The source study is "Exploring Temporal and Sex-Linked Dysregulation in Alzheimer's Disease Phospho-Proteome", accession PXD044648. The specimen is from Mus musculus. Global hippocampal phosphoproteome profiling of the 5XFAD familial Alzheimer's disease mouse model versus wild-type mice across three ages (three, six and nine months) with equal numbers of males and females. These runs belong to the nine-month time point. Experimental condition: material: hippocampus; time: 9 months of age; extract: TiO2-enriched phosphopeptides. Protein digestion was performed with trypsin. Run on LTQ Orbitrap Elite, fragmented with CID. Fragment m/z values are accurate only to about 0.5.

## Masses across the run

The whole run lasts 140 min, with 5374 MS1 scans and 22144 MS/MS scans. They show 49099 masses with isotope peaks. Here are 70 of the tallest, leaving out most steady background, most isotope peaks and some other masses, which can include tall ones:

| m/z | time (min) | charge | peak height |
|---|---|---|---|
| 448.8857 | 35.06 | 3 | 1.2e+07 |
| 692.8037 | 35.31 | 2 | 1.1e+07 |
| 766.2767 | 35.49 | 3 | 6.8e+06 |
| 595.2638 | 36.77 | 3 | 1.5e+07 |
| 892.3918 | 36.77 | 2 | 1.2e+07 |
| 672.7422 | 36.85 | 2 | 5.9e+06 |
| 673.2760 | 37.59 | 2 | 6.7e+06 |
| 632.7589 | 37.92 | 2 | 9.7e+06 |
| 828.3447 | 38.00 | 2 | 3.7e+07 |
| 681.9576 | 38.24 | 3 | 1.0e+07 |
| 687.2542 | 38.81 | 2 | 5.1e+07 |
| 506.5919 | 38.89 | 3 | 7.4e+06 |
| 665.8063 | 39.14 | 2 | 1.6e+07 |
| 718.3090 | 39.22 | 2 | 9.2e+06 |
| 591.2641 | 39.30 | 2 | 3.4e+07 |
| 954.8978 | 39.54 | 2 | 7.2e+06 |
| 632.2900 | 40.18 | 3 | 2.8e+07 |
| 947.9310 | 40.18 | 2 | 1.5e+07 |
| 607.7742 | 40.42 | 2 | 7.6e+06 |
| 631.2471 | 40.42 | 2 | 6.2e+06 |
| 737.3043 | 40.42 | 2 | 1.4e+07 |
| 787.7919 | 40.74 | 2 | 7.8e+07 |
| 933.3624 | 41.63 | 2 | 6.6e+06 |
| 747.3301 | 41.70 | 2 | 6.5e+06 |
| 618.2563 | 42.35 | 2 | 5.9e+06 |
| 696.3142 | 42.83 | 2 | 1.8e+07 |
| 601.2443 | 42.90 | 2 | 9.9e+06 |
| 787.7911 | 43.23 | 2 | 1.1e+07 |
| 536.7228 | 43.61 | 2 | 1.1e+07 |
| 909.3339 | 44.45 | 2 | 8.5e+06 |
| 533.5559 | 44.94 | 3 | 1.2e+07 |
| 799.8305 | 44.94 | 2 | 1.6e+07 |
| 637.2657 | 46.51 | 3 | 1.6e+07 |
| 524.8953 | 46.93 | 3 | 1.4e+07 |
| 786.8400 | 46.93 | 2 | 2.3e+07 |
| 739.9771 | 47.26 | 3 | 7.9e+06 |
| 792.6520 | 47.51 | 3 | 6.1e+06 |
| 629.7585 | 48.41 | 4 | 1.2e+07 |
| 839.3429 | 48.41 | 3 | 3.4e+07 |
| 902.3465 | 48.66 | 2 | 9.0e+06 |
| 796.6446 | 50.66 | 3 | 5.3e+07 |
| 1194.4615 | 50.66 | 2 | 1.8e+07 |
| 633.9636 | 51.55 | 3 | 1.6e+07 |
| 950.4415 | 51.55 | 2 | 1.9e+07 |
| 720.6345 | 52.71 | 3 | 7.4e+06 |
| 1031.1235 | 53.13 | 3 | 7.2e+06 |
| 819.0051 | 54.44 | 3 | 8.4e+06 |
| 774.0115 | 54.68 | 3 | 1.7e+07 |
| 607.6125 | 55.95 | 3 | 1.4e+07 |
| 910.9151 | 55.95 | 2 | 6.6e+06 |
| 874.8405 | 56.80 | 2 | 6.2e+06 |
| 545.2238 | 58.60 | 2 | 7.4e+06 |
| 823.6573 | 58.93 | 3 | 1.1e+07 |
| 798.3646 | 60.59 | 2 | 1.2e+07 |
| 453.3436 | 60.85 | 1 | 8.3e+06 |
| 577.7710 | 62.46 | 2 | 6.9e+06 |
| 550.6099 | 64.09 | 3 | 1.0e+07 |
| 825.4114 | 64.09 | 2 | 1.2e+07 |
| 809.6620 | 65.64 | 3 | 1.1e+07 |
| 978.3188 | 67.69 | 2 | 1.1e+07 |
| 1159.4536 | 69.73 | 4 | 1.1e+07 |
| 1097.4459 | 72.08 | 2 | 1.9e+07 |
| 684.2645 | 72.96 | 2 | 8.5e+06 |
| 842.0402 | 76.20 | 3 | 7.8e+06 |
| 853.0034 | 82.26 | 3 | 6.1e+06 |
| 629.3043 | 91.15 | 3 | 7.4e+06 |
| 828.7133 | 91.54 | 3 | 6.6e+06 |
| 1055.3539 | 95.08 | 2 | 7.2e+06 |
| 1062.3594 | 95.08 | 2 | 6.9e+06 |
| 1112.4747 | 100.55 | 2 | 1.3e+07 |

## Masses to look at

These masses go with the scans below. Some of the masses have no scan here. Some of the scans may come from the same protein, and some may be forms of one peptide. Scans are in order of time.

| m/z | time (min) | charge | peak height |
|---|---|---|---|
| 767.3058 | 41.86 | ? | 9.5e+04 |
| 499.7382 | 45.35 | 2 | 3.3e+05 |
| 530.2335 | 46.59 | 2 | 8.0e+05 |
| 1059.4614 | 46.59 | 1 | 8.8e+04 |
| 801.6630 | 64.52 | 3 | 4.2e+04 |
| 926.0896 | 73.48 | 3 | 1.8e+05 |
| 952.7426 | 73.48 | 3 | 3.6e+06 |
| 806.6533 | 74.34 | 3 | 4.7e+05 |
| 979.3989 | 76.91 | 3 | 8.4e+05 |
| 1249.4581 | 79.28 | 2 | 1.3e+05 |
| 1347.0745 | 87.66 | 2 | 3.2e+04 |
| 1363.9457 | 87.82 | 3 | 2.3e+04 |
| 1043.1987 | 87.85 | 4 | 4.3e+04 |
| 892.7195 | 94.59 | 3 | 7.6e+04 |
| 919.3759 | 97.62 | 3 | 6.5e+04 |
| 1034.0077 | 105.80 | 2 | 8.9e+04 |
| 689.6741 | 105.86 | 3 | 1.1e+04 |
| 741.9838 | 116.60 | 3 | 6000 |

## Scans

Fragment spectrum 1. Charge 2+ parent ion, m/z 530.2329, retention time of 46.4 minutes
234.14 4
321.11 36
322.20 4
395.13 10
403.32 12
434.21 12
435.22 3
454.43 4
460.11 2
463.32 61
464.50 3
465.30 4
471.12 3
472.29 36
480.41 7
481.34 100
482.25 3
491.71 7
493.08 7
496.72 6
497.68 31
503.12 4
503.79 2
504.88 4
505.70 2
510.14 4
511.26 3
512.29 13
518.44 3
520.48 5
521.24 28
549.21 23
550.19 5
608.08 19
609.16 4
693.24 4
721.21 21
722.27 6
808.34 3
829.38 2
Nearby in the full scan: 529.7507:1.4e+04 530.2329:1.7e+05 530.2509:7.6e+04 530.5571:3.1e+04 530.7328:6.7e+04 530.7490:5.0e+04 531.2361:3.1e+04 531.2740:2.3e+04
Putative peptide: ETS[Phospho]LDISSK
Certainty: 85%
Next best: ET[Phospho]SLDISSK - 15%
Peak identities (best match):
y2	234.14
y3	321.11
y4	434.21
y4 M+1	435.22
precursor-98^2+	481.34
b4-18	493.08
precursor-18^2+	521.24
y5	549.21
y5 M+1	550.19
b5-18	608.08
b5-18 M+1	609.16
b6-18	721.21
b6-18 M+1	722.27
b7-18	808.34
y7	829.38

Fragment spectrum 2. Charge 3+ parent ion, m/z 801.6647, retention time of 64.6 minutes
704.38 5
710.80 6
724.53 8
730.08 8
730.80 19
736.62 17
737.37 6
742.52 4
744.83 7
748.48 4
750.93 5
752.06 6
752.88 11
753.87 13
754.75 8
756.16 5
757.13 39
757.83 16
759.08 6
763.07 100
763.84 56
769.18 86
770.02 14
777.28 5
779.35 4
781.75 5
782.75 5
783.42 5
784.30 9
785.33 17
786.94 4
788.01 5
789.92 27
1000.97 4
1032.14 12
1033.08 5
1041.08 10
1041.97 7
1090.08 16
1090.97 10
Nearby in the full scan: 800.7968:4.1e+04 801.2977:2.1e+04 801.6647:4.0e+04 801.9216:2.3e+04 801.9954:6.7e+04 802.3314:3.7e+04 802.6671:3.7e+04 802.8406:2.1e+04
Putative peptide: none found

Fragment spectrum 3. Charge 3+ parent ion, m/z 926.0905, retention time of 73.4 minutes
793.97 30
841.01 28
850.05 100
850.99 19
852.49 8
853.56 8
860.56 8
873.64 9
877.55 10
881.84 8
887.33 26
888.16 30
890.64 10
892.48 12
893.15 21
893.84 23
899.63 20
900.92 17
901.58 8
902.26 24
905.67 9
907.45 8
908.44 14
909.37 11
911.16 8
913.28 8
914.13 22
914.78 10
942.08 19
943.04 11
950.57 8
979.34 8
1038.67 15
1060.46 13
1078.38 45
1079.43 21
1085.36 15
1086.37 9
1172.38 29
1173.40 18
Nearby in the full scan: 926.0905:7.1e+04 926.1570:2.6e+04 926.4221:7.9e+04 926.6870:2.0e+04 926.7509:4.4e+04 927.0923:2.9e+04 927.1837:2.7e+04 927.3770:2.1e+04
Putative peptide: TEATQGLDYVPSAGTISPTSS[Phospho]LEEDK
Certainty: 30%
Next best: TEATQGLDYVPSAGTISPTS[Phospho]SLEEDK - 30%; TEATQGLDYVPSAGTIS[Phospho]PTSSLEEDK - 25%; TEATQGLDYVPSAGTISPT[Phospho]SSLEEDK - 5%
Peak identities (best match):
y16^2+	850.05
y7	887.33
y17^2+	899.63
b9	979.34
y19^2+	1038.67
b10-18	1060.46
b10	1078.38
b10 M+1	1079.43
y9	1085.36
y9 M+1	1086.37
y10	1172.38
y10 M+1	1173.40

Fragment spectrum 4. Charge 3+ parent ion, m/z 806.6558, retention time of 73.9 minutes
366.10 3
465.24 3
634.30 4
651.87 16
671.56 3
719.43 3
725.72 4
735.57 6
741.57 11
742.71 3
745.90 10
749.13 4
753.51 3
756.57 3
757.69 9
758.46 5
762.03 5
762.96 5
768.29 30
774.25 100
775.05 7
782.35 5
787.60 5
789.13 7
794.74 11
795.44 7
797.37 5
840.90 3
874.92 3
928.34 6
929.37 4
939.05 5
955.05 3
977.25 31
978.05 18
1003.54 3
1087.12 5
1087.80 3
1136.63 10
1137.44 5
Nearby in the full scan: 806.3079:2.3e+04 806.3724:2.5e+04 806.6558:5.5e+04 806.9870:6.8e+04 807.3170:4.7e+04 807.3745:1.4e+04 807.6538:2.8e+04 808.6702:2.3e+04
Putative peptide: VAELEEEQS[Phospho]QGS[Phospho]SSYSDWVK
Certainty: 20%
Next best: VAELEEEQS[Phospho]QGSS[Phospho]SYSDWVK - 20%; VAELEEEQS[Phospho]QGSSS[Phospho]YSDWVK - 20%; VAELEEEQSQGS[Phospho]S[Phospho]SYSDWVK - 10%
Peak identities (best match):
y5	634.30
y12^2+	745.90
precursor-98^3+	774.25
b7-18	782.35
y6	797.37
b8	928.34
b8 M+1	929.37
y15^2+	939.05
y16^2+	1003.54
b19^2+	1136.63

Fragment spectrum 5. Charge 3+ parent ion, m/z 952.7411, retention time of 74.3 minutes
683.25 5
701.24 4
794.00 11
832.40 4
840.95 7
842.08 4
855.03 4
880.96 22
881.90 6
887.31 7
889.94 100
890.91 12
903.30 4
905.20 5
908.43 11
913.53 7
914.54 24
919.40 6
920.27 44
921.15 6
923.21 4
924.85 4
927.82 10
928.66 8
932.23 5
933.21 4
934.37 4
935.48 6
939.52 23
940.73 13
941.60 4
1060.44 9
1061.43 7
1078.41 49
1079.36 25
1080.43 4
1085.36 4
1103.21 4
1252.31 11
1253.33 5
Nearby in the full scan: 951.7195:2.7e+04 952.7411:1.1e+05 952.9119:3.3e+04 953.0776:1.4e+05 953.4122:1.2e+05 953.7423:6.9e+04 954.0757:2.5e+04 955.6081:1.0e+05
Putative peptide: TEATQGLDYVPSAGTIS[Phospho]PTSS[Phospho]LEEDK
Certainty: 25%
Next best: TEATQGLDYVPSAGTIS[Phospho]PTS[Phospho]SLEEDK - 25%; TEATQGLDYVPS[Phospho]AGTIS[Phospho]PTSSLEEDK - 10%; TEATQGLDYVPS[Phospho]AGTISPTSS[Phospho]LEEDK - 5%
Peak identities (best match):
b7	701.24
b16-18^2+	794.00
y16-98^2+	840.95
y16-18^2+	880.96
y7	887.31
y16^2+	889.94
precursor-98^3+	920.27
y17^2+	939.52
b10-18	1060.44
b10 or y19^2+	1078.41
y9	1085.36
y10	1252.31
y10 M+1	1253.33

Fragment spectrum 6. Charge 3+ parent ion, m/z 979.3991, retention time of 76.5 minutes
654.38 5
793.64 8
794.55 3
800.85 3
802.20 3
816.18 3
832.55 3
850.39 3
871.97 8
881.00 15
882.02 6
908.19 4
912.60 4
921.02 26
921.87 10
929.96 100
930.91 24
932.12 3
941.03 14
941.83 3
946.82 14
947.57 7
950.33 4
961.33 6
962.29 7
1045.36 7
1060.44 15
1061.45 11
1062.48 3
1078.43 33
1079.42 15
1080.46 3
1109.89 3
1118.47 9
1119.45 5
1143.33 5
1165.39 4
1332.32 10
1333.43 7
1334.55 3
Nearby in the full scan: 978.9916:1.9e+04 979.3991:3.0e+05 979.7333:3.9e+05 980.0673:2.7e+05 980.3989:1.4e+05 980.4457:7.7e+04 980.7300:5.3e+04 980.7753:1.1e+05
Putative peptide: TEATQGLDYVPSAGTIS[Phospho]PTS[Phospho]S[Phospho]LEEDK
Certainty: 35%
Next best: TEATQGLDYVPSAGTIS[Phospho]PT[Phospho]SS[Phospho]LEEDK - 15%; TEATQGLDYVPSAGTIS[Phospho]PT[Phospho]S[Phospho]SLEEDK - 15%
Peak identities (best match):
y13^2+	802.20
b8	816.18
y15-98^2+	832.55
y16-98^2+ or y15^2+	881.00
y16-18^2+	921.02
y16^2+	929.96
precursor-98^3+	946.82
b9-18	961.33
b9-17	962.29
b10	1078.43
b10 M+1	1079.42
y19^2+	1118.47
y9	1165.39
y10	1332.32

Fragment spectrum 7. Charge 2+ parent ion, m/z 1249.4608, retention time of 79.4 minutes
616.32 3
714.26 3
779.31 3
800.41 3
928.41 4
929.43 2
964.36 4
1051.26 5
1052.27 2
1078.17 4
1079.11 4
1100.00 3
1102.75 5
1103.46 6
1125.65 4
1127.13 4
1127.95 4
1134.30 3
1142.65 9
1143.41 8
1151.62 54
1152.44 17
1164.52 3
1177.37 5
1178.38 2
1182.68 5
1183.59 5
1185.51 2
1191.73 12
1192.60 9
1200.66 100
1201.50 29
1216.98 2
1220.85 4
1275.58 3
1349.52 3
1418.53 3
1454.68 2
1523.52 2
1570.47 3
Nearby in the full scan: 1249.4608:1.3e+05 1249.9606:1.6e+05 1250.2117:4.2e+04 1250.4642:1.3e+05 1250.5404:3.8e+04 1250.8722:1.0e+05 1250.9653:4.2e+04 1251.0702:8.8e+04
Putative peptide: VAELEEEQS[Phospho]QGS[Phospho]SSYS[Phospho]DWVK
Certainty: 45%
Next best: VAELEEEQS[Phospho]QGSS[Phospho]SYS[Phospho]DWVK - 20%; VAELEEEQS[Phospho]QGSSS[Phospho]YS[Phospho]DWVK - 10%; VAELEEEQSQGS[Phospho]S[Phospho]SYS[Phospho]DWVK - 10%
Peak identities (best match):
y5-98	616.32
y5	714.26
y6-98	779.31
b7	800.41
b8	928.41
b8 M+1	929.43
y7	964.36
y8	1051.26
y8 M+1	1052.27
y17^2+	1100.00
b10-98	1125.65
y18^2+	1164.52
y10-98	1177.37
y10-98 M+1	1178.38
b11-98	1182.68
b11-98 M+1	1183.59
precursor-98^2+	1200.66
y10	1275.58
b12-98	1349.52
b14-98	1523.52
y12	1570.47

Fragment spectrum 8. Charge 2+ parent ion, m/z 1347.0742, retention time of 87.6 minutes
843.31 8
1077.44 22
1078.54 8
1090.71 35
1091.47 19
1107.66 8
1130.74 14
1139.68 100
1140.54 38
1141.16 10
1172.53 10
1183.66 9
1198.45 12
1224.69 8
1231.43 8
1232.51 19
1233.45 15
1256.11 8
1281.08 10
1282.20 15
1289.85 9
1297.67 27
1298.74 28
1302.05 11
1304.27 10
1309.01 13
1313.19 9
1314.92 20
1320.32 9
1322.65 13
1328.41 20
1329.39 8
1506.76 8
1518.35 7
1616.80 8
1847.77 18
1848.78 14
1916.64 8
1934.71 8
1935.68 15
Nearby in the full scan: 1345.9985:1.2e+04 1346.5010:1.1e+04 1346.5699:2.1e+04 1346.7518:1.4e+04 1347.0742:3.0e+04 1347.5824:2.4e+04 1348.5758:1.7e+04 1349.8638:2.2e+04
Putative peptide: DLWPM[Oxidation]VSPEDTQSLSFSEES[Phospho]PSK as its M+1 isotope
Certainty: 60%
Next best: DLWPM[Oxidation]VSPEDTQSLSFSEESPS[Phospho]K as its M+1 isotope - 15%; DLWPM[Oxidation]VSPEDTQSLSFS[Phospho]EESPSK as its M+1 isotope - 10%
Peak identities (best match):
y7	843.31
y9	1077.44
y9 M+1	1078.54
y20-98^2+ or y19^2+	1090.71
y20^2+	1139.68
y10-18	1172.53
y21-98^2+	1183.66
y21^2+	1232.51
precursor-98^2+	1297.67
y13	1506.76
y16	1847.77
y16 M+1	1848.78
y17	1934.71

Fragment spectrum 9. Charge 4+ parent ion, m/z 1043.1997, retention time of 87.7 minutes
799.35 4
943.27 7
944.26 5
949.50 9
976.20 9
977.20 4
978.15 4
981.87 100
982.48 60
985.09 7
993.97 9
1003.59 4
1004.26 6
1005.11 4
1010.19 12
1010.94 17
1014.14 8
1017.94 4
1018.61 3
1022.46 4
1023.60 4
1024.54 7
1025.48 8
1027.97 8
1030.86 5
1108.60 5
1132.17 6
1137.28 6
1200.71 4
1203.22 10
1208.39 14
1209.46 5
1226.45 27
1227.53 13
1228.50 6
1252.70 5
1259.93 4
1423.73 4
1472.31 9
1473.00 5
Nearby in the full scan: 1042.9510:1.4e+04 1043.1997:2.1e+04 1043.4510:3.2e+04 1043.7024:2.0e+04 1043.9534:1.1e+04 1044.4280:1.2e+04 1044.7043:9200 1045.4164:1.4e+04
Putative peptide: TYGAPETELTYPPNMVAAPLAEEEHVS[Phospho]S[Phospho]ATSITEC[Carbamidomethyl]DK as its M+1 isotope
Certainty: 15%
Next best: TYGAPETELTYPPNMVAAPLAEEEHVS[Phospho]SATS[Phospho]ITEC[Carbamidomethyl]DK as its M+1 isotope - 15%; TYGAPETELTYPPNMVAAPLAEEEHVSS[Phospho]ATS[Phospho]ITEC[Carbamidomethyl]DK as its M+1 isotope - 15%; TYGAPETELTYPPNMVAAPLAEEEHVS[Phospho]SATSIT[Phospho]EC[Carbamidomethyl]DK as its M+1 isotope - 10%
Peak identities (best match):
y26^3+	981.87
b19-18^2+ or b19-17^2+	993.97
y9	1024.54
y19^2+	1132.17
y21^2+	1203.22
b11-18	1208.39
b11-18 M+1	1209.46
b11	1226.45
b11 M+1	1227.53
y22^2+	1252.70
y26^2+	1472.31

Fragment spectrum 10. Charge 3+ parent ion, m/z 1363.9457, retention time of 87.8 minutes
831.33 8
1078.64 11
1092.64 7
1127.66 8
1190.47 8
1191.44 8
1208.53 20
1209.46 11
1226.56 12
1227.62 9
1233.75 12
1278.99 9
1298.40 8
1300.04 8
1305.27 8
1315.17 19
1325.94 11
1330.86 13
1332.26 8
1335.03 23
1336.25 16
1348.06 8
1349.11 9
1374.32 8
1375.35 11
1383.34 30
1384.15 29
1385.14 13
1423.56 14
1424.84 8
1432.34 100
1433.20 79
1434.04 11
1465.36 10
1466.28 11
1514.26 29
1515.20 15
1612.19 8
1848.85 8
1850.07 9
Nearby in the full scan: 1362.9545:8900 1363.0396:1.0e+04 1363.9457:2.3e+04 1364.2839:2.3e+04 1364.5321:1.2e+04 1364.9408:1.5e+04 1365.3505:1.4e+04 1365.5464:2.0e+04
Putative peptide: TYGAPETELTYPPNMVAAPLAEEEHVSSATS[Phospho]ITEC[Carbamidomethyl]DK as its M+1 isotope
Certainty: 30%
Next best: TYGAPETELTYPPNMVAAPLAEEEHVSS[Phospho]ATSITEC[Carbamidomethyl]DK as its M+1 isotope - 25%; TYGAPETELTYPPNMVAAPLAEEEHVSSATSIT[Phospho]EC[Carbamidomethyl]DK as its M+1 isotope - 15%; TYGAPETELTYPPNMVAAPLAEEEHVSSAT[Phospho]SITEC[Carbamidomethyl]DK as its M+1 isotope - 15%
Peak identities (best match):
b8-18	831.33
y20-98^2+	1078.64
y20^2+	1127.66
y10	1191.44
b11-18	1208.53
b11-18 M+1	1209.46
b11	1226.56
b11 M+1	1227.62
y24^2+ or y25-98^2+	1335.03
y26-98^2+ or y25^2+	1383.34
y26^2+	1432.34
y33^2+	1848.85

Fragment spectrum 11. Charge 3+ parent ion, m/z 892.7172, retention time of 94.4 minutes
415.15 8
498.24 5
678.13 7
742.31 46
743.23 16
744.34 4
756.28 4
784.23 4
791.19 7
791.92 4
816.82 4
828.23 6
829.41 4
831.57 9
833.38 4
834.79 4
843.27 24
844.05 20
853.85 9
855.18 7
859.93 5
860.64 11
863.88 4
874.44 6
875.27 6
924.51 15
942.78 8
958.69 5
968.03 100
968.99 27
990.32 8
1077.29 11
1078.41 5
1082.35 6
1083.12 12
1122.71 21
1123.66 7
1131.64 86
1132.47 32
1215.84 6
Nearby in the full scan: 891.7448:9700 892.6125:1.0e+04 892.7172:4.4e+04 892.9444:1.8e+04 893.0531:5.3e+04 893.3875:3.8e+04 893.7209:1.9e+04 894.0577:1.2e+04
Putative peptide: DLWPMVSPEDTQSLSFSEES[Phospho]PSK
Certainty: 75%
Next best: DLWPMVSPEDTQSLSFSEESPS[Phospho]K - 15%
Peak identities (best match):
b3	415.15
y4	498.24
b6	742.31
b6 M+1	743.23
y6	756.28
y7	843.27
y16^2+	924.51
y17^2+	968.03
y8	990.32
y9	1077.29
y9 M+1	1078.41
y19^2+	1083.12
y20-18^2+	1122.71
y20^2+	1131.64

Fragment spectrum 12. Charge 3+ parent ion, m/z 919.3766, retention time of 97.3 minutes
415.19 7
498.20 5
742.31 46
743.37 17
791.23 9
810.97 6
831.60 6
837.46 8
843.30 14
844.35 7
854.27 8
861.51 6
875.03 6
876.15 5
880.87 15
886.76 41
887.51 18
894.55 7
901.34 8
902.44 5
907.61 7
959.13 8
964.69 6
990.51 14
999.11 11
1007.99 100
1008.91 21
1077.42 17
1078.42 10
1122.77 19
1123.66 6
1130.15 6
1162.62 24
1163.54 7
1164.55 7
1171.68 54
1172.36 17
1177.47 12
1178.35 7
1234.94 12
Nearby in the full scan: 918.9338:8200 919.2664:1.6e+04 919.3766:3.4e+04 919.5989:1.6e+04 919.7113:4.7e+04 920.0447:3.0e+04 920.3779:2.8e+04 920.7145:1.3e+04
Putative peptide: DLWPMVS[Phospho]PEDTQSLSFSEES[Phospho]PSK
Certainty: 45%
Next best: DLWPMVSPEDTQS[Phospho]LSFSEES[Phospho]PSK - 20%; DLWPMVS[Phospho]PEDTQSLSFSEESPS[Phospho]K - 10%; DLWPMVSPEDT[Phospho]QSLSFSEES[Phospho]PSK - 5%
Peak identities (best match):
b3	415.19
y4	498.20
b6	742.31
b6 M+1	743.37
b14-98^2+	791.23
y7	843.30
y7 M+1	844.35
b15-18^2+	875.03
precursor-98^3+	886.76
y17-98^2+	959.13
y8	990.51
y17-18^2+	999.11
y17^2+	1007.99
y9	1077.42
y9 M+1	1078.42
y20-98^2+ or y19^2+	1122.77
b19^2+	1130.15
y20-18^2+	1162.62
y20^2+	1171.68

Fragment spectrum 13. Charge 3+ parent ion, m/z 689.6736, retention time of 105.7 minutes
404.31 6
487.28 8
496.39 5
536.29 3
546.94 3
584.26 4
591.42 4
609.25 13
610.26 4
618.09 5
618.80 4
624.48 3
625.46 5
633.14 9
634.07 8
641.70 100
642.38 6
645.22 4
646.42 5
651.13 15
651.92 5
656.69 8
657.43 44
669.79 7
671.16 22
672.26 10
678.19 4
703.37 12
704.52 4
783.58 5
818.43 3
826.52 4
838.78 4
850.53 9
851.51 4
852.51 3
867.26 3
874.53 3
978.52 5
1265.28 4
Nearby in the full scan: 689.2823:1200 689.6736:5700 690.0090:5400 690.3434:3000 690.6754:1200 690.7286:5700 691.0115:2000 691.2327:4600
Putative peptide: [Gln->pyro-Glu]-QLS[Phospho]PESLGTLQFGELSLGK
Certainty: 85%
Next best: [Gln->pyro-Glu]-QLSPES[Phospho]LGTLQFGELSLGK - 5%
Peak identities (best match):
y4	404.31
b10-98^2+	496.39
b10-18^2+	536.29
b11^2+	609.25
b5	618.09
y12^2+	625.46
y6	646.42
precursor-98^3+	657.43
y7	703.37
y7 M+1	704.52
b15-98^2+	783.58
b7	818.43
y8	850.53
y8 M+1	851.51

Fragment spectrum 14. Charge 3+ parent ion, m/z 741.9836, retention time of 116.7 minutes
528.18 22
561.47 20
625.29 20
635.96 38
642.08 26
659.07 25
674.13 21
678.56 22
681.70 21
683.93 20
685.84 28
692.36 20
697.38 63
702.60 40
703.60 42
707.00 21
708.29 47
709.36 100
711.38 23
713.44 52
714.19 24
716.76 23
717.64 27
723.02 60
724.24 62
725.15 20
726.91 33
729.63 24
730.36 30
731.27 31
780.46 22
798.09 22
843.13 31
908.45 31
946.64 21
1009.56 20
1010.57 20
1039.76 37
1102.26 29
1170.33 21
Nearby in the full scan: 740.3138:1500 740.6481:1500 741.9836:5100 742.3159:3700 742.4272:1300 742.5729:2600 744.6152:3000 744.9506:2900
Putative peptide: ELALS[Phospho]S[Phospho]PEDLTQDFEELK
Certainty: 85%
Next best: none
Peak identities:
b11^2+	659.07
b12-98^2+	674.13
y11^2+	683.93
precursor-98^3+	709.36
b12^2+	723.02
b13-98^2+	731.27
y6 or b13^2+	780.46
y7	908.45
y8	1009.56
b17^2+	1039.76
b9	1102.26

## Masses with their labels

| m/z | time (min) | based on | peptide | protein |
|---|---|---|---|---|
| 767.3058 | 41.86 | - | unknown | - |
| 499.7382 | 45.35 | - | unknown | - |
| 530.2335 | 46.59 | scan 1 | ETS[Phospho]LDISSK (site uncertain) | Map1a |
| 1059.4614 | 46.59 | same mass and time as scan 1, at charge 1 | ETS[Phospho]LDISSK (site uncertain) | Map1a |
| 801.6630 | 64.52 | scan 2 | unknown | - |
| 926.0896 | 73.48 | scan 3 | TEATQGLDYVPSAGTISPTSS[Phospho]LEEDK (site uncertain) | Map1a |
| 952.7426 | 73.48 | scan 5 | TEATQGLDYVPSAGTIS[Phospho]PTSS[Phospho]LEEDK (only a guess) | Map1a, if the peptide is right |
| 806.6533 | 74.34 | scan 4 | VAELEEEQS[Phospho]QGS[Phospho]SSYSDWVK (only a guess) | Map1a, if the peptide is right |
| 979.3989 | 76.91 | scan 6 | TEATQGLDYVPSAGTIS[Phospho]PTS[Phospho]S[Phospho]LEEDK (only a guess) | Map1a, if the peptide is right |
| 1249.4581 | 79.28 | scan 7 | VAELEEEQS[Phospho]QGS[Phospho]SSYS[Phospho]DWVK (site uncertain) | Map1a |
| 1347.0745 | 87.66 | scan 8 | DLWPM[Oxidation]VSPEDTQSLSFSEES[Phospho]PSK as its M+1 isotope (site uncertain) | Map1a |
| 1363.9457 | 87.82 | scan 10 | TYGAPETELTYPPNMVAAPLAEEEHVSSATS[Phospho]ITEC[Carbamidomethyl]DK as its M+1 isotope (only a guess) | Map1a, if the peptide is right |
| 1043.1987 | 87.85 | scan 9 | TYGAPETELTYPPNMVAAPLAEEEHVS[Phospho]S[Phospho]ATSITEC[Carbamidomethyl]DK as its M+1 isotope (only a guess) | Map1a, if the peptide is right |
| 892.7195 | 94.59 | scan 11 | DLWPMVSPEDTQSLSFSEES[Phospho]PSK (site uncertain) | Map1a |
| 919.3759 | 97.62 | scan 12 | DLWPMVS[Phospho]PEDTQSLSFSEES[Phospho]PSK (only a guess) | Map1a, if the peptide is right |
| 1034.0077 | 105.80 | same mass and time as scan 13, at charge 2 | [Gln->pyro-Glu]-QLS[Phospho]PESLGTLQFGELSLGK (site uncertain) | Map1a |
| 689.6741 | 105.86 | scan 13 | [Gln->pyro-Glu]-QLS[Phospho]PESLGTLQFGELSLGK (site uncertain) | Map1a |
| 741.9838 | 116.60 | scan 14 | ELALS[Phospho]S[Phospho]PEDLTQDFEELK | Map1a |

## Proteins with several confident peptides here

- Scans 1, 3, 7, 8, 11, 13 and 14: 6 peptides of Microtubule-associated protein 1A (Map1a, Q9QYR6). These scans cover residues 106-125, 522-539, 879-904 and 1171-1221 of its 2776 residues. Scans 4, 5, 6, 9, 10 and 12 may belong here too.